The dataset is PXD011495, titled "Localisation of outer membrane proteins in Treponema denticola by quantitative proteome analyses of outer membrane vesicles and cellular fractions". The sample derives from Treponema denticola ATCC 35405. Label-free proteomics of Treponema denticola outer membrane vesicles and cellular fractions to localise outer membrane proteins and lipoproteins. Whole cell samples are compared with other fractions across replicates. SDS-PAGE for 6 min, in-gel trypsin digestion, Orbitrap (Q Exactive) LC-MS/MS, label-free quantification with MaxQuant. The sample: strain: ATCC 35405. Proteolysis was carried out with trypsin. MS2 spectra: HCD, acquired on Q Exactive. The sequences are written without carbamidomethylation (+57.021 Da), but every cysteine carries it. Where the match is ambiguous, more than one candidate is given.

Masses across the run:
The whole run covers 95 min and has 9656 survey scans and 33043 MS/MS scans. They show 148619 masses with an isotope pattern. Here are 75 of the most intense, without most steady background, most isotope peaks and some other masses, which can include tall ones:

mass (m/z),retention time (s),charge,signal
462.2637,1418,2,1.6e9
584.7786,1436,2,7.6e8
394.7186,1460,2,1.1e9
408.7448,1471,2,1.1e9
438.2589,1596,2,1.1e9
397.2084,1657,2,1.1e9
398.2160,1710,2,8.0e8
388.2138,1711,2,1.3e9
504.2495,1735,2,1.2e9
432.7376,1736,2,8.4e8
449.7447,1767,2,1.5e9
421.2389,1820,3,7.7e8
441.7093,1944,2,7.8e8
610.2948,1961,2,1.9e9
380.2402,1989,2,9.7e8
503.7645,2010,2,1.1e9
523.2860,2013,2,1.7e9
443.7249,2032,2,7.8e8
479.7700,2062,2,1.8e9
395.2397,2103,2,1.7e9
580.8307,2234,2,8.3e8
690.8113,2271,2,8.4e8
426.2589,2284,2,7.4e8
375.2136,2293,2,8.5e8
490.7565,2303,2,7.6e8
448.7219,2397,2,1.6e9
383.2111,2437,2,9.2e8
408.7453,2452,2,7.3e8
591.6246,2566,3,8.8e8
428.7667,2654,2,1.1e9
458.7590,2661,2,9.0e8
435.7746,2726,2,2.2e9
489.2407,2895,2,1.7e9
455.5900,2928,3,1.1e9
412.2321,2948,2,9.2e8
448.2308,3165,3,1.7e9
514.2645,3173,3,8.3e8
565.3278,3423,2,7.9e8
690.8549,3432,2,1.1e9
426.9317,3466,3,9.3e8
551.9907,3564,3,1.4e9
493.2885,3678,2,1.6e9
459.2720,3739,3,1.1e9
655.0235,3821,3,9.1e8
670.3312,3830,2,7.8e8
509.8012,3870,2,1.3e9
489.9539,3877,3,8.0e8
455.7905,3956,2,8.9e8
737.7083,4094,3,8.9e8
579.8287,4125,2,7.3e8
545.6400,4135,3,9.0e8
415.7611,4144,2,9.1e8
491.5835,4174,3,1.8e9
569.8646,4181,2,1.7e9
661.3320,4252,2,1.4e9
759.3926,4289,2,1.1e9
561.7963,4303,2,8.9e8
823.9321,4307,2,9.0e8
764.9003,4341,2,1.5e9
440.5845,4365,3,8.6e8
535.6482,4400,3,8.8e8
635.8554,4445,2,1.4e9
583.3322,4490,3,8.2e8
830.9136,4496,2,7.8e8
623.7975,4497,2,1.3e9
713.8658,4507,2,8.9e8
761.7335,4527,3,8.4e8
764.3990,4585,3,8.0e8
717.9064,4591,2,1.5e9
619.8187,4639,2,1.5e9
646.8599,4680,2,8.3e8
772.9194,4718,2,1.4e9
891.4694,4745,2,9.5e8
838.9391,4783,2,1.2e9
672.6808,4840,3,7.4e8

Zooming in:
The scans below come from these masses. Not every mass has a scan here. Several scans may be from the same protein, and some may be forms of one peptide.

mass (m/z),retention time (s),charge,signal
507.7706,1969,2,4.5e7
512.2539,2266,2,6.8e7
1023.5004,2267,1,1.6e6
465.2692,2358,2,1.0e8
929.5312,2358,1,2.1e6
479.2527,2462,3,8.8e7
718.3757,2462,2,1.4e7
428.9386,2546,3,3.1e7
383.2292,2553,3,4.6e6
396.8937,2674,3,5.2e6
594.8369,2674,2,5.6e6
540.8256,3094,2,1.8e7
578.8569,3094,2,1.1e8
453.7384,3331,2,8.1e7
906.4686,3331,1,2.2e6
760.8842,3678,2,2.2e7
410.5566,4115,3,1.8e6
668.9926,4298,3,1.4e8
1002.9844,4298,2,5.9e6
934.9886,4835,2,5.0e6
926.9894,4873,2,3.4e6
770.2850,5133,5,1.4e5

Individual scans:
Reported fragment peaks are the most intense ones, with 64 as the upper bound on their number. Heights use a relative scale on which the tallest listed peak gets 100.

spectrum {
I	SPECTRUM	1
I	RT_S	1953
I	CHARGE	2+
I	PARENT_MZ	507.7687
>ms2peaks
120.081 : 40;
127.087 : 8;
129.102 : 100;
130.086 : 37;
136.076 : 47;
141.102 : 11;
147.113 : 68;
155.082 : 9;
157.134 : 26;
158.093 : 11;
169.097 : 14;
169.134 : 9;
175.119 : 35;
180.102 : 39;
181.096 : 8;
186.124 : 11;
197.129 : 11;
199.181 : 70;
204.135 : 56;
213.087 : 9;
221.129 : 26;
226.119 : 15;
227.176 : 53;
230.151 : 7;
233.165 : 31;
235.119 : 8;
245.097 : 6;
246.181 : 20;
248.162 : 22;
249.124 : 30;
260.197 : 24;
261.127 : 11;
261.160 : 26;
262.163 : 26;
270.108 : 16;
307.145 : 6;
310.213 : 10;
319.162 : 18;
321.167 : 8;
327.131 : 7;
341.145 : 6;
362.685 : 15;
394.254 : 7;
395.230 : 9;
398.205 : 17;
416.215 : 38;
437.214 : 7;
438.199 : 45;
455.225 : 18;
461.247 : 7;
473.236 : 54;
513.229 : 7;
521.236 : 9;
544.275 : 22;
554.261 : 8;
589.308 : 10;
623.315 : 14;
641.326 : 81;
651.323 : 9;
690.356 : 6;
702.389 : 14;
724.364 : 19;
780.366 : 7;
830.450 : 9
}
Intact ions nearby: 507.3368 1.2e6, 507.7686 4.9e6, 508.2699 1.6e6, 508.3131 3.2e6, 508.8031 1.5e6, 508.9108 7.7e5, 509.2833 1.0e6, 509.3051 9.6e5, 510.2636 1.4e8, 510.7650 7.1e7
Interpreted peaks:
147.113  y1+
204.135  y2+
319.162  y3+
416.215  y4+
473.236  y5+
544.275  y6+
641.326  y7+
321.167  y7++
227.176  b2+
129.102  y1-H2O+
130.086  y1-NH3+
186.124  y2-H2O+
398.205  y4-H2O+
724.364  y8-CH4SO+
310.213  b3-CH4SO+
199.181  a2+
226.119  int. PAG
270.108  int. GPN(deam)
327.131  int. GPN(deam)G
341.145  int. AGPN(deam)
438.199  int. PAGPN(deam)
Candidates, best first:
#1 ILM(ox)PAGPN(deam)GK, 0.99
From: Large ribosomal subunit protein bL9 (rplI, Q73M35)

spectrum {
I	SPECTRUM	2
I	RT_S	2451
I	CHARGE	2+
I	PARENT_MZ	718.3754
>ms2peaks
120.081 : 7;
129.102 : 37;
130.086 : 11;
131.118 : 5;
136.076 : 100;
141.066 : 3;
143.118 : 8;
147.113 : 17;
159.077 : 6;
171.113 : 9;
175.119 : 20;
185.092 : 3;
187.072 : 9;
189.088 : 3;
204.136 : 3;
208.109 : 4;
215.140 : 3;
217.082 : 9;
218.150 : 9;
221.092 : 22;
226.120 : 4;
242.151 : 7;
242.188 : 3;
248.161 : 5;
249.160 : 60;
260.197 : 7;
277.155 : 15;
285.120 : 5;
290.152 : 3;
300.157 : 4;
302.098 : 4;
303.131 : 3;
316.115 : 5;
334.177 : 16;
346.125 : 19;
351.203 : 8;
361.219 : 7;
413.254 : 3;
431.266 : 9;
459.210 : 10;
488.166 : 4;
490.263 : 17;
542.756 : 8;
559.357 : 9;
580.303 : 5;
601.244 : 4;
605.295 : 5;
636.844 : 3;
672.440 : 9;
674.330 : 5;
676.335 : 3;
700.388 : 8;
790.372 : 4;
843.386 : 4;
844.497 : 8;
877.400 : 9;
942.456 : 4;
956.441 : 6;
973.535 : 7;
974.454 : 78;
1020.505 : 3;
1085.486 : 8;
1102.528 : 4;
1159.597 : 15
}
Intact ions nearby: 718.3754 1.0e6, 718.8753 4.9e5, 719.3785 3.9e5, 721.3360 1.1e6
Interpreted peaks:
147.113  y1+
218.150  y2+
431.266  y4+
559.357  y5+
672.440  y6+
844.497  y8+
973.535  y9+
1159.597  y11+
580.303  y11++
636.844  y12++
277.155  b2+
334.177  b3+
877.400  b8+
129.102  y1-H2O+
130.086  y1-NH3+
413.254  y4-H2O+
249.160  a2+
143.118  int. LG-CO
159.077  int. GE-CO
171.113  int. LG
187.072  int. GE
242.188  int. IK
300.157  int. LGE
302.098  int. EGD
316.115  int. GEE
136.076  imm Y
Candidates, best first:
#1 YLGEEGDIKNVAK, 0.99
From: Large ribosomal subunit protein bL9 (rplI, Q73M35)
Likely co-fragmented peptide: YGLQPSNADESVR (2+, m/z 718.34): y1+ 175.119, b2+ 221.092, y3+ 361.219, y4+ 490.263, y7+ 790.372, y9+ 974.454

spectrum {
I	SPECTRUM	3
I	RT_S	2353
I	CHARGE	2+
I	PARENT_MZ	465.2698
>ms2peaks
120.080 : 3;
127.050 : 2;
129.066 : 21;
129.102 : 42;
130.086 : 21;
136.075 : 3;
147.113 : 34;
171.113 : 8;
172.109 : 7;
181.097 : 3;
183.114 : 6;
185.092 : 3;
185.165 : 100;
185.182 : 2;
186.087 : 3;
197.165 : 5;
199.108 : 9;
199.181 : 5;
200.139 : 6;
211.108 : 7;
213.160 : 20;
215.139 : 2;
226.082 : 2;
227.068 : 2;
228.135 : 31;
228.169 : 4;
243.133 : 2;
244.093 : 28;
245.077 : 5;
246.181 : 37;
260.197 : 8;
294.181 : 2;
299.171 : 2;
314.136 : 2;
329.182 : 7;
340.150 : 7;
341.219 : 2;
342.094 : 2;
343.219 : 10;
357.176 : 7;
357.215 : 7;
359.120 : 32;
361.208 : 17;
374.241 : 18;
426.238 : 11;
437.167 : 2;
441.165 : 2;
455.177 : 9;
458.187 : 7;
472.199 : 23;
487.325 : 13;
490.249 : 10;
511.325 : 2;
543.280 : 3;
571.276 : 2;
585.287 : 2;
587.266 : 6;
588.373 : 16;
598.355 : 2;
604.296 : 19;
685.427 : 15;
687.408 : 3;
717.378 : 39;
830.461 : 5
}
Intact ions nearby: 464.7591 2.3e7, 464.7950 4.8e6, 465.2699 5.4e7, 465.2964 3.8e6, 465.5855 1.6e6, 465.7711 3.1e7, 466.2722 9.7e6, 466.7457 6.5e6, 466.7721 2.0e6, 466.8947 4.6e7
Interpreted peaks:
147.113  y1+
246.181  y2+
361.208  y3+
490.249  y4+
604.296  y5+
717.378  y6+
830.461  y7+
213.160  b2+
129.102  y1-H2O+
130.086  y1-NH3+
228.169  y2-H2O+
587.266  y5-NH3+
185.165  a2+
200.139  int. LN-CO
226.082  int. NE-H2O
227.068  int. ED-H2O
228.135  int. LN
244.093  int. NE
245.077  int. ED
341.219  int. ILN
357.176  int. LNE
359.120  int. NED
458.187  int. NEDV
Candidates, best first:
#1 VILNEDVK, 0.99
From: Large ribosomal subunit protein bL9 (rplI, Q73M35)

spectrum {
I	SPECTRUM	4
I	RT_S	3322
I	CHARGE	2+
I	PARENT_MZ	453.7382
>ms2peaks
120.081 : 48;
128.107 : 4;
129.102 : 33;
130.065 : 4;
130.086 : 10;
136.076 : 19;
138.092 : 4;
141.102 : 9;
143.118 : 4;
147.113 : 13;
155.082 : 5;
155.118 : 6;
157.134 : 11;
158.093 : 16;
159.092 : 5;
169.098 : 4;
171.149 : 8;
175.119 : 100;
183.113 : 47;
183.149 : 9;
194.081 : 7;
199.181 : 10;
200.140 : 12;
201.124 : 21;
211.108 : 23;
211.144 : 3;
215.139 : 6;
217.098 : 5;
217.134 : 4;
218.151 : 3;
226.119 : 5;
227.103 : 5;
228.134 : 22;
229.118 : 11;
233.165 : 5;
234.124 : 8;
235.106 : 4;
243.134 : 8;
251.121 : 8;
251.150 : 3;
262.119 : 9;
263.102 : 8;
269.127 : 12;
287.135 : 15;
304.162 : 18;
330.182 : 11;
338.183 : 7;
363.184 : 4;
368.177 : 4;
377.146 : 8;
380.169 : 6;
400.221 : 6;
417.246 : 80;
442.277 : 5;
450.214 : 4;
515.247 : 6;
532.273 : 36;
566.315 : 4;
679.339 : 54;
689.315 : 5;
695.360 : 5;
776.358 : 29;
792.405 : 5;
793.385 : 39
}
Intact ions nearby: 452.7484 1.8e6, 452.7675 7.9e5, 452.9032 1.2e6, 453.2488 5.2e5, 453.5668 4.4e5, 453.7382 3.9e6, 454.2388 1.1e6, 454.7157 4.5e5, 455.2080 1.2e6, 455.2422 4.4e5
Interpreted peaks:
175.119  y1+
304.162  y2+
417.246  y3+
532.273  y4+
679.339  y5+
793.385  y6+
228.134  b2+
158.093  y1-NH3+
287.135  y2-NH3+
400.221  y3-NH3+
515.247  y4-NH3+
776.358  y6-NH3+
211.108  b2-NH3+
200.140  a2+
201.124  int. DI-CO
215.139  int. IE-CO
229.118  int. DI
234.124  int. NF-CO
235.106  int. FD-CO
243.134  int. IE
262.119  int. NF
263.102  int. FD
377.146  int. NFD
120.081  imm F
Candidates, best first:
#1 LNFDIER, 0.98
From: Large ribosomal subunit protein bL9 (rplI, Q73M35)

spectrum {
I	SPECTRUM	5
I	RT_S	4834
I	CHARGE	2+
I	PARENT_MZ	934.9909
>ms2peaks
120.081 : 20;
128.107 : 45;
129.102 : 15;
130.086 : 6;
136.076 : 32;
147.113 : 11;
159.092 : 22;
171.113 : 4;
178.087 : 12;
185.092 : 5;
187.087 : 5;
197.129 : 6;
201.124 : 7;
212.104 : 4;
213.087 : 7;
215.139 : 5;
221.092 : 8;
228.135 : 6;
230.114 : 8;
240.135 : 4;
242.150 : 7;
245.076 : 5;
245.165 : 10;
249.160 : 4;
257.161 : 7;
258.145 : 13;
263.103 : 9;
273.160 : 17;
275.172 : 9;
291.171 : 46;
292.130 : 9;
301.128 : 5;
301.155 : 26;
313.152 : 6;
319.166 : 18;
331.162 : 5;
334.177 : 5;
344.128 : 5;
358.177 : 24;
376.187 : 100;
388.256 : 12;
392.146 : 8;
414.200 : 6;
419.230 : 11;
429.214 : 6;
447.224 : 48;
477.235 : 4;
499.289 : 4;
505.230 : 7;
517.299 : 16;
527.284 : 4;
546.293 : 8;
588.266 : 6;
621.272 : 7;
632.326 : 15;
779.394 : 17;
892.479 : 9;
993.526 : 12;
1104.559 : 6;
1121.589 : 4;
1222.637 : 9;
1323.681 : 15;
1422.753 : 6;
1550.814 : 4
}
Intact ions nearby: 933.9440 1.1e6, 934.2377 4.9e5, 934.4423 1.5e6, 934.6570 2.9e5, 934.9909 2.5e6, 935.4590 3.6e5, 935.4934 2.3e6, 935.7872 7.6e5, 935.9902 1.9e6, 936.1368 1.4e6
Interpreted peaks:
147.113  y1+
275.172  y2+
388.256  y3+
517.299  y4+
632.326  y5+
779.394  y6+
892.479  y7+
993.526  y8+
1121.589  y9+
1222.637  y10+
1323.681  y11+
1422.753  y12+
1550.814  y14+
319.166  b2+
376.187  b3+
447.224  b4+
546.293  b5+
129.102  y1-H2O+
130.086  y1-NH3+
257.161  y2-H2O+
258.145  y2-NH3+
499.289  y4-H2O+
1104.559  y9-NH3+
301.155  b2-H2O+
358.177  b3-H2O+
429.214  b4-H2O+
128.107  a1+
291.171  a2+
419.230  a4+
171.113  int. AV
197.129  int. TL-H2O
201.124  int. VT
212.104  int. TQ-H2O
215.139  int. TL
221.092  int. YG
228.135  int. GAV
230.114  int. TQ
242.150  int. LQ
245.076  int. DE
263.103  int. FD
292.130  int. YGA
313.152  int. TTQ-H2O
331.162  int. TTQ
392.146  int. FDE
477.235  int. TLFD
505.230  int. LFDE
120.081  imm F
136.076  imm Y
Candidates, best first:
#1 (ac)-LYGAVTTQTLFDELQK, 0.80
From: Large ribosomal subunit protein bL9 (rplI, Q73M35), if the peptide is right

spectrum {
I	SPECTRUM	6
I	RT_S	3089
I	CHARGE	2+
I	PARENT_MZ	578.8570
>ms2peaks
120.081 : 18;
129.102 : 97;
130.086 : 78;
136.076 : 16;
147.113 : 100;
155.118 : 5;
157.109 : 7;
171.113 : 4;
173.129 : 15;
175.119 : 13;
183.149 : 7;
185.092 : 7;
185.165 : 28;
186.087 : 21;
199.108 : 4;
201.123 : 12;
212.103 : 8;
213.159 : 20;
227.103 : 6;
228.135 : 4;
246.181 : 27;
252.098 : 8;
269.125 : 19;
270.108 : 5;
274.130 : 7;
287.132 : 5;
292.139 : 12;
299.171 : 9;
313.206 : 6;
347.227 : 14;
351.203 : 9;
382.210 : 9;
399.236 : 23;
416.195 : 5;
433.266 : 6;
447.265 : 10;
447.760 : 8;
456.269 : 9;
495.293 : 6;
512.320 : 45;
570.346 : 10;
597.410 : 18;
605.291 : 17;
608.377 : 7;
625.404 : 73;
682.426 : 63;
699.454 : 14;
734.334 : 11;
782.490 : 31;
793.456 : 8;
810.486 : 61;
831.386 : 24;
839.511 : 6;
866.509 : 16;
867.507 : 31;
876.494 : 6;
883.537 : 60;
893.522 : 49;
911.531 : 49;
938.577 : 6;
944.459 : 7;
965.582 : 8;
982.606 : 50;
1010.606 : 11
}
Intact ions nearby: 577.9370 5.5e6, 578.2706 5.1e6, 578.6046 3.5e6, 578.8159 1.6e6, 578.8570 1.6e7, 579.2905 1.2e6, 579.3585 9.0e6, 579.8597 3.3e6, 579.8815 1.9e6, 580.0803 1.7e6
Interpreted peaks:
147.113  y1+
246.181  y2+
347.227  y3+
399.236  b3+
512.320  b4+
625.404  b5+
313.206  b5++
682.426  b6+
810.486  b7+
911.531  b8+
456.269  b8++
1010.606  b9+
129.102  y1-H2O+
130.086  y1-NH3+
382.210  b3-NH3+
495.293  b4-NH3+
608.377  b5-NH3+
793.456  b7-NH3+
893.522  b8-H2O+
447.265  b8-H2O++
447.760  b8-NH3++
597.410  a5+
782.490  a7+
883.537  a8+
982.606  a9+
570.346  parent-NH3++
171.113  int. LG
173.129  int. TV-CO
186.087  int. GQ
201.123  int. TV
299.171  int. LGQ
Candidates, best first:
#1 RIEILGQTVK, 0.99
From: Large ribosomal subunit protein bL9 (rplI, Q73M35)

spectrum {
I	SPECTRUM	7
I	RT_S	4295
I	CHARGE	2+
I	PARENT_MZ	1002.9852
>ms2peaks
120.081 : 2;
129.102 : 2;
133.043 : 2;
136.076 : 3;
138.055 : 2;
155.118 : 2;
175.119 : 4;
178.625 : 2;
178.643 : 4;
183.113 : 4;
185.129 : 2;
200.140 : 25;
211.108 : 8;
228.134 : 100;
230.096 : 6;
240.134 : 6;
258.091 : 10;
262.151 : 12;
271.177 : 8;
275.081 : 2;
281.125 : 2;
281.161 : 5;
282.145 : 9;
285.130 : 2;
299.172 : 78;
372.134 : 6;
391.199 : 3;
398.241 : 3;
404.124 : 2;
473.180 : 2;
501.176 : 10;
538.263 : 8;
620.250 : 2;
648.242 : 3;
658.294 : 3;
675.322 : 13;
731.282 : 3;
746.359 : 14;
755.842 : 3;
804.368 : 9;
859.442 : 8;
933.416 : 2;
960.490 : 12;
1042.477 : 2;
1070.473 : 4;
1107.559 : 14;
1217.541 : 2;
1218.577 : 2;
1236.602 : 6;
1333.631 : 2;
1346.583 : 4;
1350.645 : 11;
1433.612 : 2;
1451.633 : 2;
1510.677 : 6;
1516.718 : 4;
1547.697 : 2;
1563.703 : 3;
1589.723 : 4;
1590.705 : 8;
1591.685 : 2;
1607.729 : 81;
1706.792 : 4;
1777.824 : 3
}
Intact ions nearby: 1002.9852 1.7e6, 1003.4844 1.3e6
Interpreted peaks:
175.119  y1+
262.151  y2+
538.263  y4+
675.322  y5+
746.359  y6+
859.442  y7+
960.490  y8+
1107.559  y9+
1236.602  y10+
1350.645  y11+
1510.677  y12+
755.842  y12++
1607.729  y13+
804.368  y13++
1706.792  y14+
1777.824  y15+
228.134  b2+
299.172  b3+
398.241  b4+
658.294  y5-NH3+
1589.723  y13-H2O+
1590.705  y13-NH3+
211.108  b2-NH3+
281.161  b3-H2O+
282.145  b3-NH3+
200.140  a2+
271.177  a3+
185.129  int. LA
230.096  int. PC-CO
258.091  int. PC
275.081  int. CN
372.134  int. PCN
404.124  int. CNE
501.176  int. PCNE
648.242  int. PCNEF
120.081  imm F
133.043  imm C(cam)
Candidates, best first:
#1 NLAVPCNEFTLAHFESR, 0.99
From: Large ribosomal subunit protein bL9 (rplI, Q73M35)

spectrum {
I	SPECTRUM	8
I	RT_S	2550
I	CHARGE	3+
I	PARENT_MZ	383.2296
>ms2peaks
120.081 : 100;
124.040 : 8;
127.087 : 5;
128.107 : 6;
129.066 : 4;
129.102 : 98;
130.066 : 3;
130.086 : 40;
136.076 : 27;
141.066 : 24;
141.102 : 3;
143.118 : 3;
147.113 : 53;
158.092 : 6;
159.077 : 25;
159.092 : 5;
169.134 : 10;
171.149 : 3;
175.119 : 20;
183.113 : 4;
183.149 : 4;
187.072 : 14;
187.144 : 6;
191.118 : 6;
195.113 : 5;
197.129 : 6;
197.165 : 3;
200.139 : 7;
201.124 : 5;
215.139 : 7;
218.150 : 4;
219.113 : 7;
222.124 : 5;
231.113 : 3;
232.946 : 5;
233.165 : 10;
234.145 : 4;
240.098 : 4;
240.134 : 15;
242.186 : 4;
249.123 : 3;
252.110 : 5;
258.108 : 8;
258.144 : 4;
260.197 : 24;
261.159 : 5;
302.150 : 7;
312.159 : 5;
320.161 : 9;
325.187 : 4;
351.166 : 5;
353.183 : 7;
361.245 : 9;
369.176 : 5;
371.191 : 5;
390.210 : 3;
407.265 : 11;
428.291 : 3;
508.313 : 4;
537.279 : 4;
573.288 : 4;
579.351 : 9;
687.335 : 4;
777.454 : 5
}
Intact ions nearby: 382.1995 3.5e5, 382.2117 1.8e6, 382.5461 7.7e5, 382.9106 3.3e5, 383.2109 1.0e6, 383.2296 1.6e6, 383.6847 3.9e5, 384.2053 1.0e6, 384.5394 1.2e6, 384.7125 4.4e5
Interpreted peaks:
147.113  y1+
260.197  y2+
407.265  y3+
777.454  y6+
129.102  y1-H2O+
130.086  y1-NH3+
242.186  y2-H2O+
215.139  a2+
353.183  int. EQI-H2O
371.191  int. EQI
120.081  imm F
Candidates, best first:
#1 IEKEQIFIK, 0.98
From: 2-C-methyl-D-erythritol 2,4-cyclodiphosphate synthase (ispF, Q73KC6)

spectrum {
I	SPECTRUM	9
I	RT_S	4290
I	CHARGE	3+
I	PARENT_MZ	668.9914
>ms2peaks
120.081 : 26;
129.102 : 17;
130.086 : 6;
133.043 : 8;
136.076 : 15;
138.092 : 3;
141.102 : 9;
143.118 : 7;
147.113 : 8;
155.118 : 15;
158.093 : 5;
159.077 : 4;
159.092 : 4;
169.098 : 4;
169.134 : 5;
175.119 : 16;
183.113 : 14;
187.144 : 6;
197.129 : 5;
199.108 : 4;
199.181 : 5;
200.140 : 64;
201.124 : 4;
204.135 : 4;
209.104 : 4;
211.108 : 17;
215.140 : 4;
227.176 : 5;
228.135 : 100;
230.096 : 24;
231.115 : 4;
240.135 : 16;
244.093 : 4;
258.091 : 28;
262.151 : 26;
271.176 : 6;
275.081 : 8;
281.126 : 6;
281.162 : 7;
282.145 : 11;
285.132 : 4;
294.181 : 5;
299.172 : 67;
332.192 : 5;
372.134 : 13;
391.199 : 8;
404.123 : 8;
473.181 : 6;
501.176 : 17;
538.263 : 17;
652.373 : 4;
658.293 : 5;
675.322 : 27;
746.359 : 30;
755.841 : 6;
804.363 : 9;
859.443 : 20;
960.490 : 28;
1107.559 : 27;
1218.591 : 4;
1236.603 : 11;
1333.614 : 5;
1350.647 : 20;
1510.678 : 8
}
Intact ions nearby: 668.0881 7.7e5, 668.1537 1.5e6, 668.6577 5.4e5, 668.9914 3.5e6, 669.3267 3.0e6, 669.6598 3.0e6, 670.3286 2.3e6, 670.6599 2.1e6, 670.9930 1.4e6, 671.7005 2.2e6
The same neutral mass as scan 7, at another charge and at about the same time. Shared peaks include that scan's y7+, y8+, y9+, y10+, y11+, y12+, y12++ and y13++.
Interpreted peaks:
175.119  y1+
262.151  y2+
538.263  y4+
675.322  y5+
746.359  y6+
859.443  y7+
960.490  y8+
1107.559  y9+
1236.603  y10+
1350.647  y11+
1510.678  y12+
755.841  y12++
804.363  y13++
228.135  b2+
299.172  b3+
158.093  y1-NH3+
658.293  y5-NH3+
1218.591  y10-H2O+
1333.614  y11-NH3+
211.108  b2-NH3+
281.162  b3-H2O+
282.145  b3-NH3+
200.140  a2+
271.176  a3+
169.134  int. VP-CO
187.144  int. TL-CO
197.129  int. VP
209.104  int. AH
215.140  int. TL
230.096  int. PC-CO
244.093  int. NE
258.091  int. PC
275.081  int. CN
372.134  int. PCN
404.123  int. CNE
501.176  int. PCNE
120.081  imm F
133.043  imm C(cam)
Candidates, best first:
#1 NLAVPCNEFTLAHFESR, 0.99
From: Large ribosomal subunit protein bL9 (rplI, Q73M35)

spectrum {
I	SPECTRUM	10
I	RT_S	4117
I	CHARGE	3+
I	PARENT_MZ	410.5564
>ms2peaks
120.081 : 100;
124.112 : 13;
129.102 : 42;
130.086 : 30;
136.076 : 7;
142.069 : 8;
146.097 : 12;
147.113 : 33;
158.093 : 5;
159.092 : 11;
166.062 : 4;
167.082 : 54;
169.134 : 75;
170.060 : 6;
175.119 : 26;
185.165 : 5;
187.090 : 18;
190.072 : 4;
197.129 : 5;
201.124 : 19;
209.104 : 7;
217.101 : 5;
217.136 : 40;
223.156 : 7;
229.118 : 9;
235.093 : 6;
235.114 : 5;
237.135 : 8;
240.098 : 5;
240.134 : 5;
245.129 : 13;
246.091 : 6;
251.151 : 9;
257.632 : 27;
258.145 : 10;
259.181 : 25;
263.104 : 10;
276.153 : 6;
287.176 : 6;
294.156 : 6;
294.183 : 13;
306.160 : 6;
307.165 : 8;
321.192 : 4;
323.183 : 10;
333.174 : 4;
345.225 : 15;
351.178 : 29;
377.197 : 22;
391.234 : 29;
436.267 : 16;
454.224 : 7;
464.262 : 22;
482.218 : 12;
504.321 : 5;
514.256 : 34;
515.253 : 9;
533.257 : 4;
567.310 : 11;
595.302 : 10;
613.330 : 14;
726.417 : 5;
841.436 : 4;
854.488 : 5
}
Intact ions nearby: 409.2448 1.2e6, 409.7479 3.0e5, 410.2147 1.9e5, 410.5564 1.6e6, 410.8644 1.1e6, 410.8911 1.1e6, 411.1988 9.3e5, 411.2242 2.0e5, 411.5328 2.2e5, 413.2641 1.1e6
Interpreted peaks:
147.113  y1+
294.183  y2+
391.234  y3+
504.321  y4+
321.192  y5++
854.488  y8+
245.129  b2+
129.102  y1-H2O+
130.086  y1-NH3+
217.136  a2+
246.091  int. MGG
294.156  int. GVH
351.178  int. GGVH
120.081  imm F
Candidates, best first:
#1 LMMGGVHIPFK, 0.99
From: 2-C-methyl-D-erythritol 2,4-cyclodiphosphate synthase (ispF, Q73KC6)

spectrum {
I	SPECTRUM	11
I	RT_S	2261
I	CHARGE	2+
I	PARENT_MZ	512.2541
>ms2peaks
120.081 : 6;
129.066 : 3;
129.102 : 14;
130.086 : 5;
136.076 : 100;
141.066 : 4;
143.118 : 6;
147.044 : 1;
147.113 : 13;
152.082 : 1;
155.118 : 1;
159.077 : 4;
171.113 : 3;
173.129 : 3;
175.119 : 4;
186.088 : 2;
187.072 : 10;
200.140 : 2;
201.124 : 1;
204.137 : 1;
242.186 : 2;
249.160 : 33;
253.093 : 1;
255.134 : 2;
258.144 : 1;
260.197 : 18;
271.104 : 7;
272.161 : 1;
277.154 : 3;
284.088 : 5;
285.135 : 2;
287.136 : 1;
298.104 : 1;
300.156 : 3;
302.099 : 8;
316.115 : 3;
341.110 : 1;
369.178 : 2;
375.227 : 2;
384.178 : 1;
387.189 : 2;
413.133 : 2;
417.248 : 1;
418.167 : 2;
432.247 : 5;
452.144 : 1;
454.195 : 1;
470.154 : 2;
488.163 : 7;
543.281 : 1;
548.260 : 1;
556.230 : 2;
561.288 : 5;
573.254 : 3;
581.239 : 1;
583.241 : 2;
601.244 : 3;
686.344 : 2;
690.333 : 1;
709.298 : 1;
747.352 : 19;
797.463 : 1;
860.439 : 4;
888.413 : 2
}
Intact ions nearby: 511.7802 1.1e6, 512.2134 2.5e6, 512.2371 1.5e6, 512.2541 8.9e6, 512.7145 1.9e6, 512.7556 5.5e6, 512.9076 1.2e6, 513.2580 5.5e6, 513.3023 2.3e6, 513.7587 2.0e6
Relative to scan 2, the neutral mass is about 412.24 Da lighter. The peaks in common include scan 2's b2+ and y1+. Moved by the same mass: scan 2's y6+ to 260.197 (y2+ here), y8+ to 432.247 (y4+ here), y9+ to 561.288 (y5+ here), y11+ to 747.352 (y7+ here).
Interpreted peaks:
147.113  y1+
260.197  y2+
375.227  y3+
432.247  y4+
561.288  y5+
690.333  y6+
747.352  y7+
860.439  y8+
277.154  b2+
129.102  y1-H2O+
130.086  y1-NH3+
242.186  y2-H2O+
543.281  y5-H2O+
249.160  a2+
143.118  int. LG-CO
159.077  int. GE-CO
171.113  int. LG
187.072  int. GE
284.088  int. EGD-H2O
298.104  int. GEE-H2O
300.156  int. LGE
302.099  int. EGD
316.115  int. GEE
136.076  imm Y
Candidates, best first:
#1 YLGEEGDIK, 0.99
From: Large ribosomal subunit protein bL9 (rplI, Q73M35)

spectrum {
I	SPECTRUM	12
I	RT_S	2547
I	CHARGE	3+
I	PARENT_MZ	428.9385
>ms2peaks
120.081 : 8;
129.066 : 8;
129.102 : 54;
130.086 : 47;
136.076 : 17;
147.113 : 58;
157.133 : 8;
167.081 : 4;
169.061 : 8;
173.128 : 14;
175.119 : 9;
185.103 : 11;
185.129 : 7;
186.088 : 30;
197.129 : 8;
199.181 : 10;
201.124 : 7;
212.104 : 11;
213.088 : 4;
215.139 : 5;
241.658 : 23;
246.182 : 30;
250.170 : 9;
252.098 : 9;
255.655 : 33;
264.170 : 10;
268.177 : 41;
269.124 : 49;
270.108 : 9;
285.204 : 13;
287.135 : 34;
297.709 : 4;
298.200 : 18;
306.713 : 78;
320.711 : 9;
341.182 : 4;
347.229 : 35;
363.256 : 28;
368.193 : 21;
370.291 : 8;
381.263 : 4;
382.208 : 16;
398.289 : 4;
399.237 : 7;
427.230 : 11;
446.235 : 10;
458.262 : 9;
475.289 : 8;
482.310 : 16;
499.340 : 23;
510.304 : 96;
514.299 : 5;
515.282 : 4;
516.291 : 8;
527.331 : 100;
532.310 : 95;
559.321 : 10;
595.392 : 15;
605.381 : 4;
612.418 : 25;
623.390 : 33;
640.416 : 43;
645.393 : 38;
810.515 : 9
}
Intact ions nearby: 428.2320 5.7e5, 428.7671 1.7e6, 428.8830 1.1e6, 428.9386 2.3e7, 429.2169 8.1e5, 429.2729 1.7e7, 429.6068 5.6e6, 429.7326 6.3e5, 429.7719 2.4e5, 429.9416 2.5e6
Against scan 6, this peptide measures about 128.09 Da heavier. The peaks in common include that scan's y1+, y2+ and y3+. Shifted by that mass: that scan's b3+ to 527.331 (b4+ here), b4+ to 640.416 (b5+ here), b6+ to 810.515 (b7+ here).
Interpreted peaks:
147.113  y1+
246.182  y2+
347.229  y3+
475.289  y4+
532.310  y5+
645.393  y6+
285.204  b2+
398.289  b3+
527.331  b4+
264.170  b4++
640.416  b5+
320.711  b5++
810.515  b7+
129.102  y1-H2O+
130.086  y1-NH3+
458.262  y4-NH3+
514.299  y5-H2O+
515.282  y5-NH3+
268.177  b2-NH3+
381.263  b3-NH3+
510.304  b4-NH3+
255.655  b4-NH3++
623.390  b5-NH3+
370.291  a3+
499.340  a4+
612.418  a5+
173.128  int. TV-CO
186.088  int. GQ
201.124  int. TV
269.124  int. GQT-H2O
287.135  int. GQT
399.237  int. RIE
Candidates, best first:
#1 KRIEILGQTVK, 0.99
From: Large ribosomal subunit protein bL9 (rplI, Q73M35)

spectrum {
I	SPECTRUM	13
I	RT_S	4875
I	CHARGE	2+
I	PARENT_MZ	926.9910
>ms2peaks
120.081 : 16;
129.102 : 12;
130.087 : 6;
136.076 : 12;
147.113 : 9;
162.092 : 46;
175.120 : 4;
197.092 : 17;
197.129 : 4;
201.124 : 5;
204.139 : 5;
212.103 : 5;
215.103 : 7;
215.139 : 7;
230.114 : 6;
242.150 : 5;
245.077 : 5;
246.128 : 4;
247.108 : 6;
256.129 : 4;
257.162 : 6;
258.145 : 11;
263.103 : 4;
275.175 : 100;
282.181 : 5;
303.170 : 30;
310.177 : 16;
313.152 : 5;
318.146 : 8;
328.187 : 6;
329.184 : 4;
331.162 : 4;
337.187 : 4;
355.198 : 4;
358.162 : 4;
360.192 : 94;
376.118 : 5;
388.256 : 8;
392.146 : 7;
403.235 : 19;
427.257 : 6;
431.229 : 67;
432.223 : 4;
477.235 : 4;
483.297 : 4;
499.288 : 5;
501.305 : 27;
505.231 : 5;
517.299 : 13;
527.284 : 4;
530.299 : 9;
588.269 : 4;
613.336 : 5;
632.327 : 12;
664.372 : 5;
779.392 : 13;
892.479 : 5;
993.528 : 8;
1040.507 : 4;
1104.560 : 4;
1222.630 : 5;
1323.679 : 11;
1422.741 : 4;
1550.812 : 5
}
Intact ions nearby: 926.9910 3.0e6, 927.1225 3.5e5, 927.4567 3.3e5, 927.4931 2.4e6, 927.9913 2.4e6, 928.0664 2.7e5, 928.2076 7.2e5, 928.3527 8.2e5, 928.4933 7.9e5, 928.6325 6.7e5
Interpreted peaks:
147.113  y1+
275.175  y2+
388.256  y3+
517.299  y4+
632.327  y5+
779.392  y6+
892.479  y7+
993.528  y8+
1222.630  y10+
1323.679  y11+
1422.741  y12+
1550.812  y14+
303.170  b2+
360.192  b3+
431.229  b4+
530.299  b5+
129.102  y1-H2O+
130.087  y1-NH3+
257.162  y2-H2O+
258.145  y2-NH3+
499.288  y4-H2O+
1104.560  y9-NH3+
613.336  b6-H2O+
403.235  a4+
197.129  int. TL-H2O
201.124  int. VT
212.103  int. TQ-H2O
215.139  int. TL
230.114  int. TQ
242.150  int. LQ
245.077  int. DE
263.103  int. FD
313.152  int. TTQ-H2O
329.184  int. GAVT
331.162  int. TTQ
358.162  int. DEL
392.146  int. FDE
477.235  int. TLFD
505.231  int. LFDE
120.081  imm F
136.076  imm Y
Candidates, best first:
#1 (+26)-LYGAVTTQTLFDELQK, 0.90
From: Large ribosomal subunit protein bL9 (rplI, Q73M35)

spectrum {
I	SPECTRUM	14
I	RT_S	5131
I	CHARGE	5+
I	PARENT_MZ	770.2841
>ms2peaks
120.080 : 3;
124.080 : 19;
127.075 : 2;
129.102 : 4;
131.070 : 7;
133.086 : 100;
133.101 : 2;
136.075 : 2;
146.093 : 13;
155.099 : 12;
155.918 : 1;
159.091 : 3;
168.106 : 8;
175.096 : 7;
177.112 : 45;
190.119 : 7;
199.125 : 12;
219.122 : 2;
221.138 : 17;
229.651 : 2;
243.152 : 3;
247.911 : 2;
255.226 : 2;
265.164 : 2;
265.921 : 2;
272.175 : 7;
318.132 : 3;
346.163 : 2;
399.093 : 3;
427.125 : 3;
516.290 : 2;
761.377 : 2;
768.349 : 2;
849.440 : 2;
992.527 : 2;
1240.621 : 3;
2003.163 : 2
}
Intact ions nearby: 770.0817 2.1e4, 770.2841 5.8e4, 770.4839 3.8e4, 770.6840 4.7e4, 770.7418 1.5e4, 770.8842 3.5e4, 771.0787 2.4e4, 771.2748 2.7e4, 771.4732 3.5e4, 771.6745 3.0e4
Interpreted peaks: -
Candidates, best first: unknown

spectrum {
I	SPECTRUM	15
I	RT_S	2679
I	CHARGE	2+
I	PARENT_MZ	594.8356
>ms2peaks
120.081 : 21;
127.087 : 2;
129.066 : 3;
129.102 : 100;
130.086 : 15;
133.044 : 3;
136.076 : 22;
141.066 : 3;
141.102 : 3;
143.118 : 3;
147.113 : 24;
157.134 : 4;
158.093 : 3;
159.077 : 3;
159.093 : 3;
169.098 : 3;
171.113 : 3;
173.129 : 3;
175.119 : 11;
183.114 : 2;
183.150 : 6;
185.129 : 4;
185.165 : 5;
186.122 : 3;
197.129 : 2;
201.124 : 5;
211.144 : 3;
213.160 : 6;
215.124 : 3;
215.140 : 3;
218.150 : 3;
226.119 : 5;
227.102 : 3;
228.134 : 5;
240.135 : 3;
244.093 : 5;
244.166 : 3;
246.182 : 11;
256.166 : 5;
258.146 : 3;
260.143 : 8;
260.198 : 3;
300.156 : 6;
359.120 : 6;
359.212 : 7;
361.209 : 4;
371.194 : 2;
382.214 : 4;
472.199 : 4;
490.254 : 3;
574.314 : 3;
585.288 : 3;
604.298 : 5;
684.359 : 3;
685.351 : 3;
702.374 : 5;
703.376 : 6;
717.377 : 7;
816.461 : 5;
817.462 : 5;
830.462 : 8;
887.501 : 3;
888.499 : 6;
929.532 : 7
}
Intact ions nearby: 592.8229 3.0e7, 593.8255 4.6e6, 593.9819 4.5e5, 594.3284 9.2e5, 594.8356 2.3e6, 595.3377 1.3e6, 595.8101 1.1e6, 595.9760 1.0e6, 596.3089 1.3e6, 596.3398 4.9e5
Relative to scan 3, this peptide measures about 259.13 Da heavier. Shared peaks include scan 3's y1+, y2+, y3+, y4+, y5+, y6+ and y7+.
Interpreted peaks:
147.113  y1+
246.182  y2+
361.209  y3+
490.254  y4+
604.298  y5+
717.377  y6+
830.462  y7+
929.532  y8+
260.143  b2+
359.212  b3+
129.102  y1-H2O+
130.086  y1-NH3+
359.120  int. NED
Candidates, best first:
#1 MKVILNEDVK, 0.99
From: Large ribosomal subunit protein bL9 (rplI, Q73M35)

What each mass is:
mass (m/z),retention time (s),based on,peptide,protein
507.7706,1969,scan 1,ILM(ox)PAGPN(deam)GK,rplI
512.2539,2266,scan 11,YLGEEGDIK,rplI
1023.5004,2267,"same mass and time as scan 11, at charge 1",YLGEEGDIK,rplI
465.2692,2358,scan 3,VILNEDVK,rplI
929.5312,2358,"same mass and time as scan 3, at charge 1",VILNEDVK,rplI
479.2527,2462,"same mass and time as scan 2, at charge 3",YLGEEGDIKNVAK,rplI
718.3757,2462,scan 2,YLGEEGDIKNVAK,rplI
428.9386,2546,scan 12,KRIEILGQTVK,rplI
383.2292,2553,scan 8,IEKEQIFIK,ispF
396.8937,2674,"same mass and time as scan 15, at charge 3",MKVILNEDVK,rplI
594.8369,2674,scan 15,MKVILNEDVK,rplI
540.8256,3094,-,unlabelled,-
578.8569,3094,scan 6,RIEILGQTVK,rplI
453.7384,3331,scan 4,LNFDIER,rplI
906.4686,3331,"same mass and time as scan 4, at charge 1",LNFDIER,rplI
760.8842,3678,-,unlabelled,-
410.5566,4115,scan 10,LMMGGVHIPFK,ispF
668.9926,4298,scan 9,NLAVPCNEFTLAHFESR,rplI
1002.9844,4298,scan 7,NLAVPCNEFTLAHFESR,rplI
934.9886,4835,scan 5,(ac)-LYGAVTTQTLFDELQK (uncertain),"rplI, if the peptide is right"
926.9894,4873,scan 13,(+26)-LYGAVTTQTLFDELQK,rplI
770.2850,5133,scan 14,unlabelled,-

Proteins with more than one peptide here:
- Scans 1, 2, 3, 4, 6, 7, 9, 11, 12, 13 and 15: 10 peptides of Large ribosomal subunit protein bL9 (rplI, Q73M35). These scans cover residues 1-23, 34-50 and 79-122 of its 199 residues. Scan 5 may belong here too.
- Scans 8 and 10: 2 peptides of 2-C-methyl-D-erythritol 2,4-cyclodiphosphate synthase (ispF, Q73KC6). These scans cover residues 18-28 and 122-130 of its 161 residues.